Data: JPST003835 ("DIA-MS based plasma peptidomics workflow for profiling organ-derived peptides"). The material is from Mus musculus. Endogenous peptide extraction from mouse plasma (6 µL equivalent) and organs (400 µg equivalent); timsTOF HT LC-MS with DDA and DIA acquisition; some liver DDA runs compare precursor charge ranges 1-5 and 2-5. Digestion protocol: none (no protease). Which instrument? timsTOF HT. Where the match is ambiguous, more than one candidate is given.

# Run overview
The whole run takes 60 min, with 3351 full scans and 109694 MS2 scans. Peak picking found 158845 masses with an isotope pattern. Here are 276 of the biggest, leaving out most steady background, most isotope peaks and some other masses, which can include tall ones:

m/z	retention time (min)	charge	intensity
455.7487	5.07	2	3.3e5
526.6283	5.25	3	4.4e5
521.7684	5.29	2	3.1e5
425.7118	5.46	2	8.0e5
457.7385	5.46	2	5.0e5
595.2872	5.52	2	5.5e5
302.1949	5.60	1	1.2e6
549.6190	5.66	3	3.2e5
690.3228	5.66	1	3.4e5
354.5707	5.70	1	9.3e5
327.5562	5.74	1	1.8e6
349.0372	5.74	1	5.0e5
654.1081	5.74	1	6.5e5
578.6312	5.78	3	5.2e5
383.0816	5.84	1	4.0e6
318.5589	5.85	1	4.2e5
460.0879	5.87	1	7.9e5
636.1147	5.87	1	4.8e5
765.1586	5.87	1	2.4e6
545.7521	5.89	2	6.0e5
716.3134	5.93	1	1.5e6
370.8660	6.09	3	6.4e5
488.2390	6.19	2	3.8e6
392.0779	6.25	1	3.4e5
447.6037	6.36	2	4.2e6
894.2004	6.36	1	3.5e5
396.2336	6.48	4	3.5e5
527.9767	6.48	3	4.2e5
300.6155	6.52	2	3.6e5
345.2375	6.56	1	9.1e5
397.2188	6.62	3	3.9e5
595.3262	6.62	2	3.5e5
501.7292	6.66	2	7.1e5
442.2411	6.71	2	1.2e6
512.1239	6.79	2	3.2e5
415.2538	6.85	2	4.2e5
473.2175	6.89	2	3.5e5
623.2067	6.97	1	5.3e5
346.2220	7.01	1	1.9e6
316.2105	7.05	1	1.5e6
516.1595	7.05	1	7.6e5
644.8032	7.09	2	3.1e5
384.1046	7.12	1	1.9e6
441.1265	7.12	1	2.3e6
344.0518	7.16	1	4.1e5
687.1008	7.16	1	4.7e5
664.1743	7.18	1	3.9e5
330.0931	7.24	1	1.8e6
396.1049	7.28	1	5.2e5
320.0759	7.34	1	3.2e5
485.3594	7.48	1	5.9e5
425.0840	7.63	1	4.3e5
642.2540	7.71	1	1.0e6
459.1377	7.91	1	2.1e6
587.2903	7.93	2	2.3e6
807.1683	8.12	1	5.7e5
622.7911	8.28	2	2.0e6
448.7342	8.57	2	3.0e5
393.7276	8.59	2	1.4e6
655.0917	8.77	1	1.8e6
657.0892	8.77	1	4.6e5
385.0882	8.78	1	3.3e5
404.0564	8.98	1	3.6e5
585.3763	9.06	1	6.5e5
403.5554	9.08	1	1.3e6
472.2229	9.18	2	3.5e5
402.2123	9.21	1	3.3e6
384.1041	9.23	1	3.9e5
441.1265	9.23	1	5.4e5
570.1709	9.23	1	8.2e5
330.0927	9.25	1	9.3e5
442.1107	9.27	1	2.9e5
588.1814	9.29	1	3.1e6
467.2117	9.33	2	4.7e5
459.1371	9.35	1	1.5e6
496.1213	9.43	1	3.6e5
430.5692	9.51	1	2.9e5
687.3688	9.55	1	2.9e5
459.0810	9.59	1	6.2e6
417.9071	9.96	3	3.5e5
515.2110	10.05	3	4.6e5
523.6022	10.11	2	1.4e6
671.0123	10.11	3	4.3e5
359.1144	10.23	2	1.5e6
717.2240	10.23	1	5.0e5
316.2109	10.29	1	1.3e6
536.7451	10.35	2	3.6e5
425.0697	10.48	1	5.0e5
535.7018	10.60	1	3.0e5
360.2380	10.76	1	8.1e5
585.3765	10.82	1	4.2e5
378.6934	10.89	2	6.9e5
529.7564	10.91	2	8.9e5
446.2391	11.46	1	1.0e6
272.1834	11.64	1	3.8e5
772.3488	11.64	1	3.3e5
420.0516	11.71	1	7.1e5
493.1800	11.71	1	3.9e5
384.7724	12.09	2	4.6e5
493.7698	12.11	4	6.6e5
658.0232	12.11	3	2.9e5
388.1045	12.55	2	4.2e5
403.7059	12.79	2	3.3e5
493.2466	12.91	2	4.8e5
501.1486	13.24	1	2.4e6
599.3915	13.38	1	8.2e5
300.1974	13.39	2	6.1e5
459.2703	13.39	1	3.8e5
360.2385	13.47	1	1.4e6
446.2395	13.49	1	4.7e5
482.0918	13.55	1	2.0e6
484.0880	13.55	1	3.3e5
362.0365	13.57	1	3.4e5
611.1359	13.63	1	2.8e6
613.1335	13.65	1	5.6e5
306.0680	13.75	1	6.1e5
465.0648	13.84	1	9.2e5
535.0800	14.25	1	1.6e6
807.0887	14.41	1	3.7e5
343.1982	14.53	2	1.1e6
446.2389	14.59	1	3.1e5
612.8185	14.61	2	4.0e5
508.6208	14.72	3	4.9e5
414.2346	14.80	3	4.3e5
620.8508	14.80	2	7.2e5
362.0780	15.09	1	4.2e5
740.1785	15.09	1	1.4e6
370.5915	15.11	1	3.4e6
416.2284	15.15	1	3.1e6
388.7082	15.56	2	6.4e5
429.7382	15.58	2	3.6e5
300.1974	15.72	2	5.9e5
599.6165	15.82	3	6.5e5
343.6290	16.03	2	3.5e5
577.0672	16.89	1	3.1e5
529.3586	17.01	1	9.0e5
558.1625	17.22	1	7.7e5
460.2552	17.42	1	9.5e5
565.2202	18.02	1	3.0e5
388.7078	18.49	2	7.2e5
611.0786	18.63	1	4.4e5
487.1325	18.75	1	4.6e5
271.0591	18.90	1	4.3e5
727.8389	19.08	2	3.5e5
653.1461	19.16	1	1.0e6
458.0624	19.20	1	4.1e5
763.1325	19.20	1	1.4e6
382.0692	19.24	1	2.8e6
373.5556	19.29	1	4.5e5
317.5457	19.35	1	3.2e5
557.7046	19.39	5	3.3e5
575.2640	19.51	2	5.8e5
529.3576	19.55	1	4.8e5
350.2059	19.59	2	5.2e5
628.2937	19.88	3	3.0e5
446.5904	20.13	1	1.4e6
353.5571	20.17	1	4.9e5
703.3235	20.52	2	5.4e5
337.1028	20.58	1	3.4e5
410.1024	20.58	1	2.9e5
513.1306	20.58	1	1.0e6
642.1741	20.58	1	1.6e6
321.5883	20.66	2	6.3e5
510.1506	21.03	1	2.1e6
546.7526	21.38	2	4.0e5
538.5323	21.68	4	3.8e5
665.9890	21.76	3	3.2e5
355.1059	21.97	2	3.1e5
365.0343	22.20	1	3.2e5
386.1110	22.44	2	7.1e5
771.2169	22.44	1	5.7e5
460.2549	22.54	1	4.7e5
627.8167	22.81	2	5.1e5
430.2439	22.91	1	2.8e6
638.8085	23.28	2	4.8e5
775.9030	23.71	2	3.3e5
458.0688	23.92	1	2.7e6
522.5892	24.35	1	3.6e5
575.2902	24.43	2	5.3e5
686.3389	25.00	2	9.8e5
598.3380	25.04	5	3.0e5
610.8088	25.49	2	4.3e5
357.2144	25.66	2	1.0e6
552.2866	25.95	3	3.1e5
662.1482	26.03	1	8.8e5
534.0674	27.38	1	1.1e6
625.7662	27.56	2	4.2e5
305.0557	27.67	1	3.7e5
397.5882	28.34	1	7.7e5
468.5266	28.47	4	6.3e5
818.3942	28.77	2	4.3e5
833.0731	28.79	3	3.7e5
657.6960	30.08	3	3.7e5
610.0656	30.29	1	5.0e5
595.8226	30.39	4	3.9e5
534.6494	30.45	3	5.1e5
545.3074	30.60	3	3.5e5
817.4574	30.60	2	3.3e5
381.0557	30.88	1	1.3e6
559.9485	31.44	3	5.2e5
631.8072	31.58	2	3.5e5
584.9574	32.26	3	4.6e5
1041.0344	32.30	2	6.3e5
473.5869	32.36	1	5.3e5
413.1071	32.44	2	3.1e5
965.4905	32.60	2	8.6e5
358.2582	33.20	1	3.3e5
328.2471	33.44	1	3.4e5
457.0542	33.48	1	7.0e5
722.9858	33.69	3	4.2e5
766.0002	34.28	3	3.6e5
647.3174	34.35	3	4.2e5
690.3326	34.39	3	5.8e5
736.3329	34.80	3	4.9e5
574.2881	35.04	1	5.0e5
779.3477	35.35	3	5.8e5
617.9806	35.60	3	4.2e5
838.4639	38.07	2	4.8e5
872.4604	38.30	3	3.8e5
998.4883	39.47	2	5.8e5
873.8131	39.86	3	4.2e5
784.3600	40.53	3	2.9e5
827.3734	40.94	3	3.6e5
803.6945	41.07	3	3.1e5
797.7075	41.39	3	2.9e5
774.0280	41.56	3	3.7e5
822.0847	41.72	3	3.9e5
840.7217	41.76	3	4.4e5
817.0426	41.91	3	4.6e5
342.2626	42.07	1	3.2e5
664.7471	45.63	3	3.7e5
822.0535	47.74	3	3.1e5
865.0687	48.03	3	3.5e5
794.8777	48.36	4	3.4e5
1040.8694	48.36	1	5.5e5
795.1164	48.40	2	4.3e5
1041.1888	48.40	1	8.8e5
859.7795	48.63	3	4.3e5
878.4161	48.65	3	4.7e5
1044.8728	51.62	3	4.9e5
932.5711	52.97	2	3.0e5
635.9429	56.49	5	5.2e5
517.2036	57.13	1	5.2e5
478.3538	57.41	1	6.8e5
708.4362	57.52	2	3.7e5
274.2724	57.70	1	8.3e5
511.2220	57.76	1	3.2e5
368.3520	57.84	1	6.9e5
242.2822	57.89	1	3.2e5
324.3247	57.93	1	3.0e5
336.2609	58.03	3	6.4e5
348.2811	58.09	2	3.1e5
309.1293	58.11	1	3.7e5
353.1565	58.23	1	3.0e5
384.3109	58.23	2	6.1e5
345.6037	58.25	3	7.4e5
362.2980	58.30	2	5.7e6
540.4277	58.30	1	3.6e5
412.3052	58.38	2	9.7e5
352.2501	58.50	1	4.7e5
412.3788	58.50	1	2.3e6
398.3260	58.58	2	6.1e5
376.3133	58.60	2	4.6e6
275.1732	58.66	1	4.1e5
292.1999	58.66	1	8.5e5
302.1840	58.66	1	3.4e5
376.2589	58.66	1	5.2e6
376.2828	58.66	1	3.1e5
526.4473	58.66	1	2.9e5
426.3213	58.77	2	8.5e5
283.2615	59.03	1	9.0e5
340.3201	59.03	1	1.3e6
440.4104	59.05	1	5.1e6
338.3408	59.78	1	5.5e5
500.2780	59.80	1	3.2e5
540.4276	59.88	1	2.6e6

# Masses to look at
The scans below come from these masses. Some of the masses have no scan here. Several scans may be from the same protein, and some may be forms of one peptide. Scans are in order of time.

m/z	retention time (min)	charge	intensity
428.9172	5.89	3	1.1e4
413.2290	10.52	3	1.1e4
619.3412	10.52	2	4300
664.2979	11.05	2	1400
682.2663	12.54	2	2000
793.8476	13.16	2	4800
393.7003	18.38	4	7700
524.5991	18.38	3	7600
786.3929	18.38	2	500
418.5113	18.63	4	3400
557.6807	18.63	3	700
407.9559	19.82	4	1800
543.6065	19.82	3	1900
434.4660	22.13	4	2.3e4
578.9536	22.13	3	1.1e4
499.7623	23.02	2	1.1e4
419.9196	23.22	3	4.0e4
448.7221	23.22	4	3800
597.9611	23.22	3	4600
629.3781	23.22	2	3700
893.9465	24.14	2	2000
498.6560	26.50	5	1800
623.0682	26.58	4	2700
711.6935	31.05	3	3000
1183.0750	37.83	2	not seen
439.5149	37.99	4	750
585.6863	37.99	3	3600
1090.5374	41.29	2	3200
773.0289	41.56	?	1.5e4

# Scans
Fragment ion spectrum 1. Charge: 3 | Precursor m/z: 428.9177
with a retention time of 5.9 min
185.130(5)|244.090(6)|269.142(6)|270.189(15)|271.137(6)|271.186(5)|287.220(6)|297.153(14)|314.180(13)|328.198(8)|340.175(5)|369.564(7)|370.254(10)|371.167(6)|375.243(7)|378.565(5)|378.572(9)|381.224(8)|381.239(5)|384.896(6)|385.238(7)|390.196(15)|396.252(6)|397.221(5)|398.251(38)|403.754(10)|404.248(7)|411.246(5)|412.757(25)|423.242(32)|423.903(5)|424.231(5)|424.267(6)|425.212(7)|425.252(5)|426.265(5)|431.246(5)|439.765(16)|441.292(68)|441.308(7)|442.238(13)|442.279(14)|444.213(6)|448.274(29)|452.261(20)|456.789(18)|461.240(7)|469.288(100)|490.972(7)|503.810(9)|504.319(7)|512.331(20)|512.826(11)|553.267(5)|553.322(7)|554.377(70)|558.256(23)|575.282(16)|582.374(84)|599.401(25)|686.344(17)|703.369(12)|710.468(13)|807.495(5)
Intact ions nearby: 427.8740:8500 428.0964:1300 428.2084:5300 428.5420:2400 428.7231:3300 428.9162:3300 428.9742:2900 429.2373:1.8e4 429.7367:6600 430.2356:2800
Putative peptide: RLQALKNAKQD - confident
From: CAAX prenyl protease 1 homolog (Zmpste24, Q80W54)
Assignments: 185.130 = internal AL; 244.090 = y2-H2O; 270.189 = b2; 314.180 = internal KNA; 328.198 = internal AKQ; 370.254 = a3; 381.224 = b3-NH3; 390.196 = y3; 398.251 = b3; 403.754 = b7-H2O^2+; 404.248 = b7-NH3^2+; 412.757 = b7^2+; 423.242 = precursor-NH3^3+; 439.765 = b8-NH3^2+; 441.292 = a4; 442.238 = internal NAKQ; 442.279 = internal KNAK; 444.213 = y4-NH3; 448.274 = b8^2+; 452.261 = b4-NH3; 461.240 = y4; 469.288 = b4; 503.810 = b9-NH3^2+; 512.331 = b9^2+; 554.377 = a5; 558.256 = y5-NH3; 575.282 = y5; 582.374 = b5; 686.344 = y6-NH3; 703.369 = y6; 710.468 = b6; 807.495 = b7-NH3

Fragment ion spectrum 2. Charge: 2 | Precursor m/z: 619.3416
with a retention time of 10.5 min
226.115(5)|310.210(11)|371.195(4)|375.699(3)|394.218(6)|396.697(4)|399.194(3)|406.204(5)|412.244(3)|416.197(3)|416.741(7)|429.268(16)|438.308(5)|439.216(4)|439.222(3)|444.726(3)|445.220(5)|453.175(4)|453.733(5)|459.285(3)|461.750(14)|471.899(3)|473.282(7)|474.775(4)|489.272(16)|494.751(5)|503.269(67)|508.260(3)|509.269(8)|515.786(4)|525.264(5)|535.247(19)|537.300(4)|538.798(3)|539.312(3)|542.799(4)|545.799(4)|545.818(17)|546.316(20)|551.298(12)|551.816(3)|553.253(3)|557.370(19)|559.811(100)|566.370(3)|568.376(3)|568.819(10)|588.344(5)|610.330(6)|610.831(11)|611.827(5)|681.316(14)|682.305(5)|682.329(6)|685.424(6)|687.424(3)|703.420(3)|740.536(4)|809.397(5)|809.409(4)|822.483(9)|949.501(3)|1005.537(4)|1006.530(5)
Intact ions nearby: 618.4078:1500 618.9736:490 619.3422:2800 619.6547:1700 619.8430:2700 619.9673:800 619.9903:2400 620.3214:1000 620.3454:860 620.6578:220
Putative peptide: [Acetyl]-MNKHQKPVLT - confident
From: eIF5-mimic protein 1 (Bzw2, Q91VK1)
Assignments: 310.210 = internal PVL; 394.218 = internal KHQ; 396.697 = b6-NH3^2+; 416.197 = b3; 429.268 = y4; 438.308 = internal KPVL; 444.726 = b7-H2O^2+; 445.220 = b7-NH3^2+; 453.733 = b7^2+; 494.751 = b8-NH3^2+; 503.269 = b8^2+; 508.260 = internal NKHQ; 525.264 = a4; 535.247 = b4-H2O; 551.298 = b9-NH3^2+; 553.253 = b4; 557.370 = y5; 559.811 = b9^2+; 610.330 = precursor-H2O^2+; 610.831 = precursor-NH3^2+; 681.316 = b5; 685.424 = y6; 809.409 = b6; 822.483 = y7; 1005.537 = b8

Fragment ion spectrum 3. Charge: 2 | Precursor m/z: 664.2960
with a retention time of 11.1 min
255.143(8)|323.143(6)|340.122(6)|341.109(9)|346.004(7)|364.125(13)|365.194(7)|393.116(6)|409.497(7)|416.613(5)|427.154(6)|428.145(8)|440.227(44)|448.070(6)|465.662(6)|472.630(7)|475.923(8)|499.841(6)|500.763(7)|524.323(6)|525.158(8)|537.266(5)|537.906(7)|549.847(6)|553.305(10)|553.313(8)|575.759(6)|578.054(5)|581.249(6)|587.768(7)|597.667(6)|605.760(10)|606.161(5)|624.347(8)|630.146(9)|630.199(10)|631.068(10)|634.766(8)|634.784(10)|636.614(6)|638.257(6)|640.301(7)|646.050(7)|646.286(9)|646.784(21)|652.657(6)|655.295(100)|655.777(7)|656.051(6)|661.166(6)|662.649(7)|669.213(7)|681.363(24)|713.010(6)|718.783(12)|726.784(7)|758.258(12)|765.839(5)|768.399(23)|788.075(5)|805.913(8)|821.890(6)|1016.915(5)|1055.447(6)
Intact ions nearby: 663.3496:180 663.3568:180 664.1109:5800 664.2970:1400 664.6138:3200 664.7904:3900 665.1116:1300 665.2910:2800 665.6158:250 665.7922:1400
Putative peptide: QGGDSDSGALGQHV - confident
From: Septin-2 (Septin2, P42208)
Assignments: 255.143 = y2; 340.122 = b4-H2O; 341.109 = b4-NH3; 365.194 = y3-H2O; 427.154 = b5-H2O; 428.145 = b5-NH3; 440.227 = y4; 553.313 = y5; 605.760 = b13^2+; 624.347 = y6; 630.199 = b7-NH3; 655.295 = precursor-H2O^2+; 655.777 = precursor-NH3^2+; 681.363 = y7; 758.258 = b9-NH3; 768.399 = y8; 1055.447 = b12-H2O

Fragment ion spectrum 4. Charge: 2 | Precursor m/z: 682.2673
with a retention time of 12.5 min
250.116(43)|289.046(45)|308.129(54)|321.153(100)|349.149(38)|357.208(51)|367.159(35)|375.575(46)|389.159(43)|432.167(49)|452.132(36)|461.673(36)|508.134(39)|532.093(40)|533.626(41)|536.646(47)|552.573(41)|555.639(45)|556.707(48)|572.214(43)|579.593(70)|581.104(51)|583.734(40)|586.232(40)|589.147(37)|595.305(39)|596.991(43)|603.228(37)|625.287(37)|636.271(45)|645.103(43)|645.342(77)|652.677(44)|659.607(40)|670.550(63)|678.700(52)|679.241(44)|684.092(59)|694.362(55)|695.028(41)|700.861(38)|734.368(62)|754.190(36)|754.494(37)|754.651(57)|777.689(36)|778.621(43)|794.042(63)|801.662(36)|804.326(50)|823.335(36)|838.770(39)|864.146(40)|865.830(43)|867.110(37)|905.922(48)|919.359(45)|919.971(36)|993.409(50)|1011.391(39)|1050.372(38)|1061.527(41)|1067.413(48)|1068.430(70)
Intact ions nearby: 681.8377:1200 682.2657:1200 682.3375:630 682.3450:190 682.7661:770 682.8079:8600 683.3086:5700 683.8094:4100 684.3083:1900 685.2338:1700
Putative peptide: GAGYSGQNSMGGYD - possible
From: Heterogeneous nuclear ribonucleoprotein F (Hnrnpf, Q9Z2X1), if the peptide is right
Assignments: 321.153 = a4; 349.149 = b4; 804.326 = b9-H2O; 1067.413 = b12

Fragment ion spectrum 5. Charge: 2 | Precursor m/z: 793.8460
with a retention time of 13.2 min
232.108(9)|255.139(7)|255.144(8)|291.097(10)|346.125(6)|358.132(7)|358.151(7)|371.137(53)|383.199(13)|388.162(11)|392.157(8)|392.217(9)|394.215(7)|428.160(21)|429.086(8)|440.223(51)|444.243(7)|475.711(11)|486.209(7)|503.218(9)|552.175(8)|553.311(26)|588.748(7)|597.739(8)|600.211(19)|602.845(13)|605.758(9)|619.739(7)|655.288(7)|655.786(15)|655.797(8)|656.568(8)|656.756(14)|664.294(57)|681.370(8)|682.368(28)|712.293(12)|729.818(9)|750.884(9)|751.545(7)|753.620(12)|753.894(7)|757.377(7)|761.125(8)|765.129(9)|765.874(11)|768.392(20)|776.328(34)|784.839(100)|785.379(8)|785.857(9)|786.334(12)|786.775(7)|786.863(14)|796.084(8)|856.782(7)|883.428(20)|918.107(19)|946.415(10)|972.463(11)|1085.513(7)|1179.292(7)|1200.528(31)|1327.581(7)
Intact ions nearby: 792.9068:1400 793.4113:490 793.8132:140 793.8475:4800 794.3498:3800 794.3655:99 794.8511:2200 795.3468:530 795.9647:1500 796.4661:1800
Against scan 3, the neutral mass is about 259.10 Da heavier. The peaks in common include scan 3's y2, y4, y5, y7 and y8. Moved by the same mass: scan 3's y6 to 883.428 (y9 here).
Putative peptide: QMQGGDSDSGALGQHV - confident
From: Septin-2 (Septin2, P42208)
Assignments: 232.108 = a2; 255.144 = y2; 358.132 = internal QGGD; 371.137 = b3-NH3; 383.199 = y3; 388.162 = b3; 428.160 = b4-NH3; 440.223 = y4; 553.311 = y5; 600.211 = b6-NH3; 655.288 = y14-H2O^2+; 655.786 = y14-NH3^2+; 664.294 = y14^2+; 681.370 = y7; 729.818 = y15^2+; 768.392 = y8; 784.839 = precursor-H2O^2+; 883.428 = y9; 1327.581 = y14

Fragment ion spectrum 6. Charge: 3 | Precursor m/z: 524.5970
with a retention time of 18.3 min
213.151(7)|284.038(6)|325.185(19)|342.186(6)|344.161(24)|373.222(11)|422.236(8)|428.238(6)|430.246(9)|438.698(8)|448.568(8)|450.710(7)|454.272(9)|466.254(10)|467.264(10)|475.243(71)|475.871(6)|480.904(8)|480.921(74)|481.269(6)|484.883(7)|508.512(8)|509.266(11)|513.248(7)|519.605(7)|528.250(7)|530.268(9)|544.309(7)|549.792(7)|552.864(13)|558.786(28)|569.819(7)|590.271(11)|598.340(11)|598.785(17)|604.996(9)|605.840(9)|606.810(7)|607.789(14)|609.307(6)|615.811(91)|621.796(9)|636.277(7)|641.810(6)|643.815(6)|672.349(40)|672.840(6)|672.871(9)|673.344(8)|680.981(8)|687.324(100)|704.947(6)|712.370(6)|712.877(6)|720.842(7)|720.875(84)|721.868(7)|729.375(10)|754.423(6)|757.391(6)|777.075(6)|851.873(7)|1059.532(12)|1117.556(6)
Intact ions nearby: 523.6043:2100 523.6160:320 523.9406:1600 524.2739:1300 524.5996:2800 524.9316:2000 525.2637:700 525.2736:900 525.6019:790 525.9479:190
Putative peptide: MPINGPFKPDHYR - confident
From: Adenosylhomocysteinase (Ahcy, P50247)
Assignments: 342.186 = b3; 344.161 = y5^2+; 373.222 = internal PFK; 430.246 = internal GPFK; 448.568 = y11^3+; 475.243 = y3; 480.921 = y12^3+; 513.248 = b5; 558.786 = y9^2+; 590.271 = y4; 615.811 = y10^2+; 672.349 = y11^2+; 687.324 = y5; 720.875 = y12^2+; 1059.532 = y8

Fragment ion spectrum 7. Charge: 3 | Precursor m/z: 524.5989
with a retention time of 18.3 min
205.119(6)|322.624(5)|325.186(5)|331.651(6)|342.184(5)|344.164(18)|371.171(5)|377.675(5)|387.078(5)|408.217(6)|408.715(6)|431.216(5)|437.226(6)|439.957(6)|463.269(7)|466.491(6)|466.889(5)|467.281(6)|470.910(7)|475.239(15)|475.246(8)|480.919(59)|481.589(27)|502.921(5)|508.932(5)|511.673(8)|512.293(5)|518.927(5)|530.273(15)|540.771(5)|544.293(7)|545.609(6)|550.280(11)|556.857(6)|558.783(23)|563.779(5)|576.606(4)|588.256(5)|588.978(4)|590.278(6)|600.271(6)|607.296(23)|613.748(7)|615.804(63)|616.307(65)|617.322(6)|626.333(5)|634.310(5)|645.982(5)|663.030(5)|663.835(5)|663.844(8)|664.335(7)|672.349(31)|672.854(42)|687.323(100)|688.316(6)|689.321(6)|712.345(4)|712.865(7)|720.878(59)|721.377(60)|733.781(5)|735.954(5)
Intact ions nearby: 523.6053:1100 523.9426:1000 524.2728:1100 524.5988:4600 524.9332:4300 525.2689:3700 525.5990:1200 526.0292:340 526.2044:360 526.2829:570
The same precursor as scan 6 and at about the same time. The peaks in common include that scan's y3, y5, y5^2+, y9^2+, y10^2+, y11^2+, y12^2+ and y12^3+.
Putative peptide: MPINGPFKPDHYR - confident
From: Adenosylhomocysteinase (Ahcy, P50247)
Assignments: 325.186 = internal PIN; 342.184 = b3; 344.164 = y5^2+; 408.217 = y6^2+; 408.715 = y6^2+ isotope; 475.239 = y3; 480.919 = y12^3+; 518.927 = precursor-NH3^3+; 530.273 = y8^2+; 558.783 = y9^2+; 607.296 = y10-NH3^2+; 615.804 = y10^2+; 616.307 = y10^2+ isotope; 626.333 = internal PINGPF; 663.835 = y11-NH3^2+; 664.335 = y11-NH3^2+ isotope; 672.349 = y11^2+; 672.854 = y11^2+ isotope; 687.323 = y5; 720.878 = y12^2+; 721.377 = y12^2+ isotope

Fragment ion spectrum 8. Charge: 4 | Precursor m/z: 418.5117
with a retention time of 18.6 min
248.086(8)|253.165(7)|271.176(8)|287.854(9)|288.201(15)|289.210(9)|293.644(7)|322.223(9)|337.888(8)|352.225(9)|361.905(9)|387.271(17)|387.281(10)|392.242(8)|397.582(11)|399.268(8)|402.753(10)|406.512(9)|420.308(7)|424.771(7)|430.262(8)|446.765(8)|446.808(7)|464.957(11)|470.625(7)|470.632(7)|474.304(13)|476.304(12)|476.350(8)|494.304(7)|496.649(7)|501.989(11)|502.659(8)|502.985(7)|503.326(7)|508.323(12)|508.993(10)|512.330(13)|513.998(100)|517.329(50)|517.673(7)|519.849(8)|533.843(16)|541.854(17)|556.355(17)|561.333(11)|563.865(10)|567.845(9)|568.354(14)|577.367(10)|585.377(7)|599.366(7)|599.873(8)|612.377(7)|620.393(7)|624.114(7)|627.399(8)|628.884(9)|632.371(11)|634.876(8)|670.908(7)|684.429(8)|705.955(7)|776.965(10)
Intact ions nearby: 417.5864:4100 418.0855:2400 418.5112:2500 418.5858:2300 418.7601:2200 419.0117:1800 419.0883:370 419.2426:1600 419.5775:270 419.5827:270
Putative peptide: MLRLQKRLASSVLR - confident
From: Large ribosomal subunit protein eL19 (Rpl19, P84099)
Assignments: 271.176 = y2-NH3; 288.201 = y2; 387.271 = y3; 474.304 = y4; 476.304 = y12^3+; 513.998 = y13^3+; 561.333 = y5; 599.366 = b10^2+; 599.873 = b10^2+ isotope; 632.371 = y6

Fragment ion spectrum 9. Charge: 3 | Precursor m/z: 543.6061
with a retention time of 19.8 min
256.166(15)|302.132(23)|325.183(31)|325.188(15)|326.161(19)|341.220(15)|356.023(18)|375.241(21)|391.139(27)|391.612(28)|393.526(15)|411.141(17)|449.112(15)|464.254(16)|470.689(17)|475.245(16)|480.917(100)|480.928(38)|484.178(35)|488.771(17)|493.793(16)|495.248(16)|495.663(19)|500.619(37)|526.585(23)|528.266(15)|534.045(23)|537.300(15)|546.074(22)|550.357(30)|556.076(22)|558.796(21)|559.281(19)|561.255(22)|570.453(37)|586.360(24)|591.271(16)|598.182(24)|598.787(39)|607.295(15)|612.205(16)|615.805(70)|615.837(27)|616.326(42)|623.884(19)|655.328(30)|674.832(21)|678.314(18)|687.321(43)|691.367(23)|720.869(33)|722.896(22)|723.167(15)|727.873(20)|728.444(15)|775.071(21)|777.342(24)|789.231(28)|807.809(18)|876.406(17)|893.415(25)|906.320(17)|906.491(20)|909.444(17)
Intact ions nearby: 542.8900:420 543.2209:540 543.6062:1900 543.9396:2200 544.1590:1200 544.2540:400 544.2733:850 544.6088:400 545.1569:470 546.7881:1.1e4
Relative to scan 7, the neutral mass is about 57.02 Da heavier. Recurring here: that scan's y3, y5, y10^2+, y12^2+ and y12^3+.
Putative peptide: GMPINGPFKPDHYR - probable
From: Adenosylhomocysteinase (Ahcy, P50247)
Assignments: 475.245 = y3; 480.917 = y12^3+; 495.248 = b5-H2O; 607.295 = y10-NH3^2+; 615.805 = y10^2+; 687.321 = y5; 720.869 = y12^2+

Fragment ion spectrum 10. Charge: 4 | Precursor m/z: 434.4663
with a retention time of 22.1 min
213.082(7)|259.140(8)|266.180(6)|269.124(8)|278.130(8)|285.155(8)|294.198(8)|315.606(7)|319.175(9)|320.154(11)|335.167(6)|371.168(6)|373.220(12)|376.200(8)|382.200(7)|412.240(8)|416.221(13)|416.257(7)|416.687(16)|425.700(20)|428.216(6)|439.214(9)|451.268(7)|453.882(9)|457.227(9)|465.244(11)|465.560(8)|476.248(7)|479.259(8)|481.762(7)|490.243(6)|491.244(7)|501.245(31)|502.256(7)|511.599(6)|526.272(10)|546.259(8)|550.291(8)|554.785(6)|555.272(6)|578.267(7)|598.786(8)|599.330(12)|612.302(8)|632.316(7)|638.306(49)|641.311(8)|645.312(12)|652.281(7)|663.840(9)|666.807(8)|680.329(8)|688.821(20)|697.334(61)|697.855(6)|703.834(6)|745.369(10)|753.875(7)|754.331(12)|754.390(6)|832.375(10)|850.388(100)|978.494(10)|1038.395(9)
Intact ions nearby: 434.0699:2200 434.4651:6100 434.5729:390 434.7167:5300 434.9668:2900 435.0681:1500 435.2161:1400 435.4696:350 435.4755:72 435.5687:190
Compared with scan 7, this peptide measures about 163.06 Da heavier. Moved by the same mass, divided by the ion's charge: that scan's y3 to 638.306 (y4 here), y5 to 850.388 (y6 here), y5^2+ to 425.700 (y6^2+ here), y10^2+ to 697.334 (y11^2+ here), y11^2+ to 753.875 (y12^2+ here).
Putative peptide: MPINGPFKPDHYRY - probable
From: Adenosylhomocysteinase (Ahcy, P50247)
Assignments: 269.124 = internal NGP; 285.155 = internal ING; 416.687 = y6-H2O^2+; 425.700 = y6^2+; 479.259 = internal PINGP; 501.245 = y3; 638.306 = y4; 688.821 = y11-NH3^2+; 697.334 = y11^2+; 745.369 = y12-NH3^2+; 753.875 = y12^2+; 832.375 = y6-H2O; 850.388 = y6; 978.494 = y7

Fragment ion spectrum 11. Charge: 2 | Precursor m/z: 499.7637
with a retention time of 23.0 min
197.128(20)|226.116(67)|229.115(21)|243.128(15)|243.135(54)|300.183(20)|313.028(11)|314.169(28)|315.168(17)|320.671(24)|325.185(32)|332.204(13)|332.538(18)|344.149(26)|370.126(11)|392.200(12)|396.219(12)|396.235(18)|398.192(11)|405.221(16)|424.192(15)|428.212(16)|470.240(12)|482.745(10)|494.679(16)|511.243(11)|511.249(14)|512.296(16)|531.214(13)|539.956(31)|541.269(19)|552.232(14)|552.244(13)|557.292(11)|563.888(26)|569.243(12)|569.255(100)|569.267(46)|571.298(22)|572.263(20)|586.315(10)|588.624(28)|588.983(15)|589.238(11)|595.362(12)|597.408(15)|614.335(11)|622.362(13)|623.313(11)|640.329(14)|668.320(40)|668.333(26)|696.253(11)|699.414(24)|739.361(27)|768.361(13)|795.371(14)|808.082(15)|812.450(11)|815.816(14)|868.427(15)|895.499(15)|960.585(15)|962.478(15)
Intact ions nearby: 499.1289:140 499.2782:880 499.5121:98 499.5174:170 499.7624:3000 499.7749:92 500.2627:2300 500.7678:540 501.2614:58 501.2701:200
Putative peptide: unassigned

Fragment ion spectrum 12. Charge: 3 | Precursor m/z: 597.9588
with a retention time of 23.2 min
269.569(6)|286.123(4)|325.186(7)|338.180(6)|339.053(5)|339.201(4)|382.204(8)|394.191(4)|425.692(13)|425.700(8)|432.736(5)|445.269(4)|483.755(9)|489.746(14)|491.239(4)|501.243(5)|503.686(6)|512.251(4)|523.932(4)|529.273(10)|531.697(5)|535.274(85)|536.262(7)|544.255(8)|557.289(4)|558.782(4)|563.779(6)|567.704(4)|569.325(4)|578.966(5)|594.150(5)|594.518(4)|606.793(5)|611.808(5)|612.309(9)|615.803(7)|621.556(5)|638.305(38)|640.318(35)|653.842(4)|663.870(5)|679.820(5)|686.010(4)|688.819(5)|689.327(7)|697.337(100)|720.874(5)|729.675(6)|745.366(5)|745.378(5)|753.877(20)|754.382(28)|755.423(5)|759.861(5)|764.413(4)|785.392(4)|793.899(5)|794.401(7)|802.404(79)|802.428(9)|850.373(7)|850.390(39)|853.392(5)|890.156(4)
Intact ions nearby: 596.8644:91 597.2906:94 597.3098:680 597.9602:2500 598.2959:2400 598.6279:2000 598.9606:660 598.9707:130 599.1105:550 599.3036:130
Against scan 10, the neutral mass is about 57.02 Da heavier. Shared peaks include scan 10's y3, y4, y6, y6^2+, y11^2+ and y12^2+.
Putative peptide: GMPINGPFKPDHYRY - confident
From: Adenosylhomocysteinase (Ahcy, P50247)
Assignments: 286.123 = b3; 325.186 = internal PIN; 338.180 = y2; 425.692 = y6^2+; 489.746 = y7^2+; 501.243 = y3; 535.274 = y13^3+; 611.808 = y9^2+; 638.305 = y4; 640.318 = y10^2+; 688.819 = y11-NH3^2+; 697.337 = y11^2+; 745.366 = y12-NH3^2+; 753.877 = y12^2+; 754.382 = y12^2+ isotope; 793.899 = y13-NH3^2+; 794.401 = y13-NH3^2+ isotope; 802.404 = y13^2+; 850.390 = y6

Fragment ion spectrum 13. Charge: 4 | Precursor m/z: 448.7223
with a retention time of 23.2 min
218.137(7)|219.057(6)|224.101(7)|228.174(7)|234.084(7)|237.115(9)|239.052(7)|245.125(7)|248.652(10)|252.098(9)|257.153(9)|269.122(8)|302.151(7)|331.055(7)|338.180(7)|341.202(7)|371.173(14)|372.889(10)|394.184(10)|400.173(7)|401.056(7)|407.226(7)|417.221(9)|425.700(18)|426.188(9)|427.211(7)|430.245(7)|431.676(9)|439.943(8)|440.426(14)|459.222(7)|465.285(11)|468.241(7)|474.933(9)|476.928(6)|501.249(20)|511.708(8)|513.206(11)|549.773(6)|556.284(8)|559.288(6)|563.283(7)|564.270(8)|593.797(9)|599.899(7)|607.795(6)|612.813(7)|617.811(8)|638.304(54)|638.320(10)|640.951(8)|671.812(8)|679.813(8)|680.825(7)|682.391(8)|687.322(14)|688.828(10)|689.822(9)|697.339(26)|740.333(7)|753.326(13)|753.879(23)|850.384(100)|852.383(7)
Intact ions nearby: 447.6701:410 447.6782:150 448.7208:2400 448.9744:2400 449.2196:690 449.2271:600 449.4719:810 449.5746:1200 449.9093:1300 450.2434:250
Same neutral mass as scan 12, at another charge and at about the same time. The peaks in common include that scan's y2, y3, y4, y6, y6^2+, y11^2+ and y12^2+.
Putative peptide: GMPINGPFKPDHYRY - confident
From: Adenosylhomocysteinase (Ahcy, P50247)
Assignments: 269.122 = internal NGP; 302.151 = internal GPF; 338.180 = y2; 425.700 = y6^2+; 427.211 = y10^3+; 430.245 = internal GPFK; 501.249 = y3; 513.206 = internal PDHY; 563.283 = y8^2+; 638.304 = y4; 688.828 = y11-NH3^2+; 697.339 = y11^2+; 753.326 = y5; 753.879 = y12^2+; 850.384 = y6

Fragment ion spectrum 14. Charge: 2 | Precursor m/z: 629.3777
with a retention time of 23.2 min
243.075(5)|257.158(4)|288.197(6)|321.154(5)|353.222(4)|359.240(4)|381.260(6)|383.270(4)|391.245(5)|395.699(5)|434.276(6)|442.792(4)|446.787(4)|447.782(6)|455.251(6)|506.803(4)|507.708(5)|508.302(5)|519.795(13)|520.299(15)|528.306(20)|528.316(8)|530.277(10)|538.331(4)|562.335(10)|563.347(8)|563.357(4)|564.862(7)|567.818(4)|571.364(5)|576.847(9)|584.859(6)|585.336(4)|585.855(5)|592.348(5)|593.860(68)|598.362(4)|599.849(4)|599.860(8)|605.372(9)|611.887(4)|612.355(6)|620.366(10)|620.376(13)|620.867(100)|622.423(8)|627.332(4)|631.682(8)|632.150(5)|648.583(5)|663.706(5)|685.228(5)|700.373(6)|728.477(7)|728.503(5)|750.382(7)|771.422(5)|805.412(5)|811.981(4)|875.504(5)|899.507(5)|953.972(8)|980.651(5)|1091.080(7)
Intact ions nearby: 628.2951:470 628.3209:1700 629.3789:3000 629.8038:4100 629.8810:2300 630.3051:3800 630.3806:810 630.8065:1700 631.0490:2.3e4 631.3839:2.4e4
Putative peptide: [Acetyl]-SMLRLQKRLA - confident
From: Large ribosomal subunit protein eL19 (Rpl19, P84099)
Assignments: 359.240 = y3; 434.276 = y7-NH3^2+; 442.792 = y7^2+; 519.795 = b8-NH3^2+; 520.299 = b8-NH3^2+ isotope; 528.306 = b8^2+; 530.277 = b4; 564.862 = y9^2+; 584.859 = b9^2+; 598.362 = y5-NH3; 620.366 = precursor-H2O^2+; 620.867 = precursor-NH3^2+; 728.477 = y6; 771.422 = b6; 899.507 = b7; 980.651 = y8-NH3

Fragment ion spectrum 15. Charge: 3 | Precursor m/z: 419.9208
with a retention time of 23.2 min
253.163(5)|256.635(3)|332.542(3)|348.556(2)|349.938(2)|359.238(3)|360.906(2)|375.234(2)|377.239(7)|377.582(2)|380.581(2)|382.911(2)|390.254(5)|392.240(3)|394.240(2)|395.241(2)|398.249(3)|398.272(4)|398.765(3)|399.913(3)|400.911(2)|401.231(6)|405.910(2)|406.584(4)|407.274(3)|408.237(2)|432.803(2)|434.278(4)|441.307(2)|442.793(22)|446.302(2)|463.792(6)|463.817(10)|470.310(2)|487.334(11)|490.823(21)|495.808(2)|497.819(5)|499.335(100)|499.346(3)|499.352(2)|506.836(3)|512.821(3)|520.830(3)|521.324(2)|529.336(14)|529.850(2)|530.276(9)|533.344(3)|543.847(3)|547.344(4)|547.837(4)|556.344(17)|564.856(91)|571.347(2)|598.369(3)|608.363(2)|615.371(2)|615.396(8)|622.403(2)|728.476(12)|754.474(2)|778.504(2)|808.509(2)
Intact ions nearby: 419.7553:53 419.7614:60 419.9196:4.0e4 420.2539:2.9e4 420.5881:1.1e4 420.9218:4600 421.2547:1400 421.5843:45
The same neutral mass as scan 14, at another charge and at about the same time. The peaks in common include that scan's b4, y3, y6, y7^2+ and y9^2+.
Putative peptide: [Acetyl]-SMLRLQKRLA - confident
From: Large ribosomal subunit protein eL19 (Rpl19, P84099)
Assignments: 256.635 = b4-H2O^2+; 359.238 = y3; 398.249 = internal RLQ; 401.231 = internal MLR; 434.278 = y7-NH3^2+; 442.793 = y7^2+; 470.310 = y4-NH3; 487.334 = y4; 490.823 = y8-NH3^2+; 499.335 = y8^2+; 530.276 = b4; 556.344 = y9-NH3^2+; 564.856 = y9^2+; 598.369 = y5-NH3; 615.396 = y5; 728.476 = y6

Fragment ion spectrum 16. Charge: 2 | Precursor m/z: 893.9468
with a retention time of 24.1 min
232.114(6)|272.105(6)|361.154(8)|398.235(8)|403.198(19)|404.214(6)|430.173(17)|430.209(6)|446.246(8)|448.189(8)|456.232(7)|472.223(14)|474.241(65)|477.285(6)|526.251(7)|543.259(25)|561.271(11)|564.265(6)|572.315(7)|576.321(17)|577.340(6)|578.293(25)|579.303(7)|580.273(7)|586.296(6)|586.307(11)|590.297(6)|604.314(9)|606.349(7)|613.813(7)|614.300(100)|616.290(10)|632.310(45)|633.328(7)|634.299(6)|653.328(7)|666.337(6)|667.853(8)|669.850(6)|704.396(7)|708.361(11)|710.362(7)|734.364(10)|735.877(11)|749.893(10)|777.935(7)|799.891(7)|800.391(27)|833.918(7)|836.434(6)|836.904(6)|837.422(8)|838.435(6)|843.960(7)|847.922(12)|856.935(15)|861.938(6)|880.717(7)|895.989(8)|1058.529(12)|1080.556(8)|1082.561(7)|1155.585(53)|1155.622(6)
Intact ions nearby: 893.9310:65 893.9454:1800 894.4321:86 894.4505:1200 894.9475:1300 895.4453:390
Putative peptide: ASMLASAPPQEQKQMLG - probable
From: Polyadenylate-binding protein 1 (Pabpc1, P29341)
Assignments: 272.105 = b3-H2O; 403.198 = b4; 430.209 = y4-H2O; 446.246 = a5; 456.232 = b5-H2O; 474.241 = b5; 543.259 = b6-H2O; 561.271 = b6; 576.321 = y5; 578.293 = y10^2+; 580.273 = internal PPQEQ; 604.314 = a7; 613.813 = y11^2+; 614.300 = b7-H2O; 632.310 = b7; 734.364 = b14^2+; 799.891 = b15^2+; 847.922 = b16-NH3^2+; 1058.529 = y9; 1155.585 = y10

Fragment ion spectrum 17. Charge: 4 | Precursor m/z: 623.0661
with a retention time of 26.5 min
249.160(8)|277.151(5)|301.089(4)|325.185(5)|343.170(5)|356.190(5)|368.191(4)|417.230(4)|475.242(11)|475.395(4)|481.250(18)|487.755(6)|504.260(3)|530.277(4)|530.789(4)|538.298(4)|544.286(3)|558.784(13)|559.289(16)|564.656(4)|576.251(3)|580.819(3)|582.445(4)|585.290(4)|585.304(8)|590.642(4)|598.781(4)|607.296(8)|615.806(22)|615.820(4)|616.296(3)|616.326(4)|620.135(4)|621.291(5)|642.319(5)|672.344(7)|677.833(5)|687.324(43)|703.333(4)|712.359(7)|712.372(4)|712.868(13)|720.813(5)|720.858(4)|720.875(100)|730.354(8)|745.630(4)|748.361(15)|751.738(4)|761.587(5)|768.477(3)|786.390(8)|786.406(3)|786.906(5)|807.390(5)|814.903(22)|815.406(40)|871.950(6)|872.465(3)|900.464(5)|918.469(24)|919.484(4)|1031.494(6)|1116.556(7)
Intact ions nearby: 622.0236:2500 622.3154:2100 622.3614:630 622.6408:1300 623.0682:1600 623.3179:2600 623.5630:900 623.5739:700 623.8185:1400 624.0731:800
Against scan 9, this peptide measures about 860.44 Da heavier. The peaks in common include that scan's y3, y5, y10^2+ and y12^2+.
Putative peptide: EKQAQYLGMPINGPFKPDHYR - confident
From: Adenosylhomocysteinase (Ahcy, P50247)
Assignments: 325.185 = internal PIN; 368.191 = b3-H2O; 475.242 = y3; 530.277 = y8^2+; 558.784 = y9^2+; 559.289 = y9^2+ isotope; 585.304 = b5; 607.296 = y10-NH3^2+; 615.806 = y10^2+; 672.344 = y11^2+; 687.324 = y5; 712.359 = y12-NH3^2+; 720.875 = y12^2+; 730.354 = b6-H2O; 748.361 = b6; 786.390 = y13^2+; 814.903 = y14^2+; 815.406 = y6; 900.464 = b8-H2O; 918.469 = b8; 1031.494 = b9-H2O; 1116.556 = y9

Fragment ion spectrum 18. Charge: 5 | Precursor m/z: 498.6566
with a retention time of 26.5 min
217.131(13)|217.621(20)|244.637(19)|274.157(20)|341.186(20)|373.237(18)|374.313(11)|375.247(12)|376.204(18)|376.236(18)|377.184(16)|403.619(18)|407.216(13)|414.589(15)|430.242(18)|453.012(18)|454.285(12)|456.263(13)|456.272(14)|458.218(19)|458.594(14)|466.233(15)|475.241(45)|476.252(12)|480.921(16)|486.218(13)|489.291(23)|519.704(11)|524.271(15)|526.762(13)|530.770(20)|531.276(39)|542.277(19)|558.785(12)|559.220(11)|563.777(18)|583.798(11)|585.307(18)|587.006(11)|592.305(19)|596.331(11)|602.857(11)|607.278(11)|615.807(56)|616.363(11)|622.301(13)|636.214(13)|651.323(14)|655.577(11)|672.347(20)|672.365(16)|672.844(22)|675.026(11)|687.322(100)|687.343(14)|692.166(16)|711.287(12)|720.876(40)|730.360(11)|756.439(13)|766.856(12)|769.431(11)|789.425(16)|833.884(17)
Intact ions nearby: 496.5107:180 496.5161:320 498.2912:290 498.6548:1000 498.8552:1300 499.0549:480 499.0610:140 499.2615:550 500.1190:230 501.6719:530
Same neutral mass as scan 17, in a different charge state and at about the same time. Shared peaks include scan 17's b5, y3, y5, y9^2+, y10^2+, y11^2+ and y12^2+.
Putative peptide: EKQAQYLGMPINGPFKPDHYR - probable
From: Adenosylhomocysteinase (Ahcy, P50247)
Assignments: 341.186 = internal KPD; 458.218 = y3-NH3; 475.241 = y3; 476.252 = internal AQYL; 480.921 = y12^3+; 558.785 = y9^2+; 585.307 = b5; 615.807 = y10^2+; 672.347 = y11^2+; 672.844 = y11^2+ isotope; 687.322 = y5; 687.343 = b12^2+; 720.876 = y12^2+; 730.360 = b6-H2O

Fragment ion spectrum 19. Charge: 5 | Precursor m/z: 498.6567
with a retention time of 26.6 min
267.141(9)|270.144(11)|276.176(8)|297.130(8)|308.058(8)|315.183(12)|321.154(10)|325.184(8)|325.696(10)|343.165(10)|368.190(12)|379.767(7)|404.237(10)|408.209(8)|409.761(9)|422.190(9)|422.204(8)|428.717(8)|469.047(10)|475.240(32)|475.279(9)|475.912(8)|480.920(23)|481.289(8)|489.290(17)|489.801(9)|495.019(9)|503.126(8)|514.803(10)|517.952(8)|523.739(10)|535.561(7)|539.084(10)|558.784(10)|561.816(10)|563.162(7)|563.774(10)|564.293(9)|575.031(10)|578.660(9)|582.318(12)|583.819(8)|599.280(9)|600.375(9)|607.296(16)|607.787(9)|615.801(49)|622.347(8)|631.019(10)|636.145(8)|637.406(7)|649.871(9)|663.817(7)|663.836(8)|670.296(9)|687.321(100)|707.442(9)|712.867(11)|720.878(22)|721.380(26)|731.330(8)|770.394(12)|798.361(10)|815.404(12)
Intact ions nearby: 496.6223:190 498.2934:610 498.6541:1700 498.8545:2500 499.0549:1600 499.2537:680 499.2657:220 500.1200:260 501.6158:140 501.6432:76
Same precursor as scan 18 and at about the same time. Recurring here: that scan's y3, y5, y9^2+, y10^2+, y12^2+ and y12^3+.
Putative peptide: EKQAQYLGMPINGPFKPDHYR - probable
From: Adenosylhomocysteinase (Ahcy, P50247)
Assignments: 321.154 = y2-NH3; 325.184 = internal PIN; 368.190 = b3-H2O; 408.209 = y6^2+; 475.240 = y3; 480.920 = y12^3+; 558.784 = y9^2+; 607.296 = y10-NH3^2+; 615.801 = y10^2+; 663.836 = y11-NH3^2+; 670.296 = y5-NH3; 687.321 = y5; 720.878 = y12^2+; 721.380 = y12^2+ isotope; 731.330 = b6-NH3; 815.404 = y6

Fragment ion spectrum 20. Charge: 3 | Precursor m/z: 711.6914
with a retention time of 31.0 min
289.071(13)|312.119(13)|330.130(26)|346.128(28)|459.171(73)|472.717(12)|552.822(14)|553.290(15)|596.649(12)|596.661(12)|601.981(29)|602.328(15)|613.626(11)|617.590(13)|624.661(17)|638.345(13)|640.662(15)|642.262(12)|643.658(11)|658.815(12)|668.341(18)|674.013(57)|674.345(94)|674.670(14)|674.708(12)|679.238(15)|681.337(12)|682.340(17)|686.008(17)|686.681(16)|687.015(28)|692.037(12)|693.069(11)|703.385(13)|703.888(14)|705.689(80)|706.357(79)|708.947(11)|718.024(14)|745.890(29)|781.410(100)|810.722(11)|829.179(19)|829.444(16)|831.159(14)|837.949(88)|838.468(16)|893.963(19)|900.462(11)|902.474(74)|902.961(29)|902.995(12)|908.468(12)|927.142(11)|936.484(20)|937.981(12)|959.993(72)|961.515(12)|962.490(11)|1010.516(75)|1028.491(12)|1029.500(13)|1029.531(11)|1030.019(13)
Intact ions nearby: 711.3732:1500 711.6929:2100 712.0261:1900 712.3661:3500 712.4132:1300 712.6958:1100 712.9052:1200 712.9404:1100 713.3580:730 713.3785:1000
Putative peptide: [Acetyl]-ATDELASKLSRRLQMEGEG - probable
From: EF-hand domain-containing protein D2 (Efhd2, Q9D8Y0)
Assignments: 312.119 = b3-H2O; 330.130 = b3; 346.128 = internal TDE; 459.171 = b4; 601.981 = y16^3+; 674.013 = y18^3+; 674.345 = y18^3+ isotope; 705.689 = precursor-H2O^3+; 745.890 = y13^2+; 781.410 = y14^2+; 829.444 = y15-NH3^2+; 837.949 = y15^2+; 893.963 = y16-NH3^2+; 902.474 = y16^2+; 936.484 = b16^2+; 959.993 = y17^2+; 1010.516 = y18^2+; 1029.531 = b18^2+

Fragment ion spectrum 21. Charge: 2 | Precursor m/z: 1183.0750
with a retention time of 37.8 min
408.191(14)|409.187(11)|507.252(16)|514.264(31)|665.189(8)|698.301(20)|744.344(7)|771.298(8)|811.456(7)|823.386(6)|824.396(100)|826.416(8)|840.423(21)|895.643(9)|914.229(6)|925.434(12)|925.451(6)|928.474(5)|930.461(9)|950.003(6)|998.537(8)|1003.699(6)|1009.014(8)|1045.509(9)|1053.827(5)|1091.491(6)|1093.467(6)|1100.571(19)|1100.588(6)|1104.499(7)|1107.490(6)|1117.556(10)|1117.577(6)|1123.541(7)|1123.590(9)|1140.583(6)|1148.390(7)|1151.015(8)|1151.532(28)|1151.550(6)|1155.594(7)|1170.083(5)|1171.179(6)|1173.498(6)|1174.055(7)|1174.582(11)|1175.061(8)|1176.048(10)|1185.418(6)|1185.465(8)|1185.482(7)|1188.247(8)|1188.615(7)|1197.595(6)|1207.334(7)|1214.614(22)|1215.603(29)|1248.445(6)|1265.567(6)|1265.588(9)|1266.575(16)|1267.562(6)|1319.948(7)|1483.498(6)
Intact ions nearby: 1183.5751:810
Putative peptide: [Acetyl]-SKQQPTQFINPETPGYVGFAN - probable
From: Septin-2 (Septin2, P42208)
Assignments: 408.191 = y4; 507.252 = y5; 514.264 = b4; 823.386 = b7-NH3; 824.396 = y8; 840.423 = b7; 925.434 = y9; 1100.571 = b9; 1151.532 = y11; 1174.055 = precursor-H2O^2+; 1174.582 = precursor-NH3^2+; 1197.595 = b10-NH3; 1214.614 = b10; 1265.588 = y12

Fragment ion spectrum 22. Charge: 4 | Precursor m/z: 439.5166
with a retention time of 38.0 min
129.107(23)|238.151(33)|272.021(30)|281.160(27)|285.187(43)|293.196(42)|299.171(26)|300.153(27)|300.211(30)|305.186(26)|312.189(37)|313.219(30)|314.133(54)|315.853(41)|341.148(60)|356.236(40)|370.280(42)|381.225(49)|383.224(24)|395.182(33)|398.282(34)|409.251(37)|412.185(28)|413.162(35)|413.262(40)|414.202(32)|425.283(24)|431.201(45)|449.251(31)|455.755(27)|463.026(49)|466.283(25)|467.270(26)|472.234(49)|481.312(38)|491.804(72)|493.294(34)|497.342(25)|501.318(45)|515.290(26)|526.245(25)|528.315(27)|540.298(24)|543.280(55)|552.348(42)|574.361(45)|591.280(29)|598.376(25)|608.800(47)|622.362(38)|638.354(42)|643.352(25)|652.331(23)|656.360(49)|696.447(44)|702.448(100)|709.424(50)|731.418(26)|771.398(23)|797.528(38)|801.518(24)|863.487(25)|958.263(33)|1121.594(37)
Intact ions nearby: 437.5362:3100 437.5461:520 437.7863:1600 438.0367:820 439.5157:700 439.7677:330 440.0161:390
Putative peptide: IDKDAIVQAVKGLVTKG - probable
From: Transketolase (Tkt, P40142)
Assignments: 299.171 = internal VQA; 300.153 = internal DAI; 305.186 = y3; 472.234 = b4; 491.804 = y10-H2O^2+; 526.245 = b5-NH3; 543.280 = b5; 574.361 = y6; 598.376 = y12-NH3^2+; 638.354 = b6-H2O; 656.360 = b6; 702.448 = y7; 801.518 = y8

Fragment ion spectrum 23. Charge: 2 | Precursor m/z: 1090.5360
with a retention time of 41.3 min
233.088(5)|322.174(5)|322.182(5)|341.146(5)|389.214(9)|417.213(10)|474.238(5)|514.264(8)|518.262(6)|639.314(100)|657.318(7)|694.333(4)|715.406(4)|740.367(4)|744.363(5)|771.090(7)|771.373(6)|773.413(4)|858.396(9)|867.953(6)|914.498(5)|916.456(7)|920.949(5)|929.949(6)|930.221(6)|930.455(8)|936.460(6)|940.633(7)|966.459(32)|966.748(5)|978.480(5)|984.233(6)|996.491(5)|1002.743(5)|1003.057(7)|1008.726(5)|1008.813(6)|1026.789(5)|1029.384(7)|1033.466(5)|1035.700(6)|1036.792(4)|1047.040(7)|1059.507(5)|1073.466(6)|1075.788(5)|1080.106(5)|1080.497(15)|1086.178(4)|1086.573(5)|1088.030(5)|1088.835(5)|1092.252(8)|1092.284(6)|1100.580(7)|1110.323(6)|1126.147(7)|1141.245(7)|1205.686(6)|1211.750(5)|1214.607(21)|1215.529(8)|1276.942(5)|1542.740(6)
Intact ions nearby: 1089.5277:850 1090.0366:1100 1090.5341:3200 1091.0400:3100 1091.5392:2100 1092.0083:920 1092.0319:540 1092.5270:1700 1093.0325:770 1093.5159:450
Against scan 21, this peptide measures about 185.08 Da lighter. The peaks in common include that scan's b4, b9 and b10. Moved by the same mass: that scan's y5 to 322.174 (y3 here), y8 to 639.314 (y6 here), y9 to 740.367 (y7 here), y11 to 966.459 (y9 here), y12 to 1080.497 (y10 here).
Putative peptide: [Acetyl]-SKQQPTQFINPETPGYVGF - probable
From: Septin-2 (Septin2, P42208)
Assignments: 322.174 = y3; 341.146 = internal NPE; 417.213 = internal PGYV; 514.264 = b4; 639.314 = y6; 740.367 = y7; 771.373 = b13^2+; 920.949 = b16-H2O^2+; 929.949 = b16^2+; 930.455 = b16^2+ isotope; 966.459 = y9; 1080.497 = y10; 1100.580 = b9; 1214.607 = b10

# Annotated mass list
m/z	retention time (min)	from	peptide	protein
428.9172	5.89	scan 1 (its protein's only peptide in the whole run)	RLQALKNAKQD	Zmpste24 (rests on one peptide)
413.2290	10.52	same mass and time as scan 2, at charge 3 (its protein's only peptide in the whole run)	[Acetyl]-MNKHQKPVLT	Bzw2 (rests on one peptide)
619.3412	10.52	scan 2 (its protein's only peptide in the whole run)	[Acetyl]-MNKHQKPVLT	Bzw2 (rests on one peptide)
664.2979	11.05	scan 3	QGGDSDSGALGQHV	Septin2
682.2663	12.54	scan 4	GAGYSGQNSMGGYD (uncertain)	Hnrnpf, if the peptide is right
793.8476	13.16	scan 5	QMQGGDSDSGALGQHV	Septin2
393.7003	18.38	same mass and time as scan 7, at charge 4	MPINGPFKPDHYR	Ahcy
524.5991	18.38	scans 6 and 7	MPINGPFKPDHYR	Ahcy
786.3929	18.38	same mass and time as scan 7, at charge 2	MPINGPFKPDHYR	Ahcy
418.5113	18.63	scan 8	MLRLQKRLASSVLR	Rpl19
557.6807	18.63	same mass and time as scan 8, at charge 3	MLRLQKRLASSVLR	Rpl19
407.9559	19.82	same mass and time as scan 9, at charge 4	GMPINGPFKPDHYR	Ahcy
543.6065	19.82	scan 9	GMPINGPFKPDHYR	Ahcy
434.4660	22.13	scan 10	MPINGPFKPDHYRY	Ahcy
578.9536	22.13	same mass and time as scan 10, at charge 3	MPINGPFKPDHYRY	Ahcy
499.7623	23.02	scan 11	unlabelled	-
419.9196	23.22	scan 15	[Acetyl]-SMLRLQKRLA	Rpl19
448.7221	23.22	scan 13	GMPINGPFKPDHYRY	Ahcy
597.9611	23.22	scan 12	GMPINGPFKPDHYRY	Ahcy
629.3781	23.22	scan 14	[Acetyl]-SMLRLQKRLA	Rpl19
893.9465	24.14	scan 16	ASMLASAPPQEQKQMLG	Pabpc1
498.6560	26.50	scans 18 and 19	EKQAQYLGMPINGPFKPDHYR	Ahcy
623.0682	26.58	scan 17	EKQAQYLGMPINGPFKPDHYR	Ahcy
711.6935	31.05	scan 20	[Acetyl]-ATDELASKLSRRLQMEGEG	Efhd2
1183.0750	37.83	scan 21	[Acetyl]-SKQQPTQFINPETPGYVGFAN	Septin2
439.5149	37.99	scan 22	IDKDAIVQAVKGLVTKG	Tkt
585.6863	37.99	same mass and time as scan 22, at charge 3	IDKDAIVQAVKGLVTKG	Tkt
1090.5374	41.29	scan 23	[Acetyl]-SKQQPTQFINPETPGYVGF	Septin2
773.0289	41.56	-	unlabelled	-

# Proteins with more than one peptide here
- Scans 3, 5, 21 and 23: 4 peptides of Septin-2 (Septin2, P42208). These scans cover residues 2-22 and 346-361 of its 361 residues.
- Scans 6, 7, 9, 10, 12, 13, 17, 18 and 19: 5 peptides of Adenosylhomocysteinase (Ahcy, P50247). These scans cover residues 411-432 of its 432 residues.
- Scans 8, 14 and 15: 2 peptides of Large ribosomal subunit protein eL19 (Rpl19, P84099). These scans cover residues 2-16 of its 196 residues.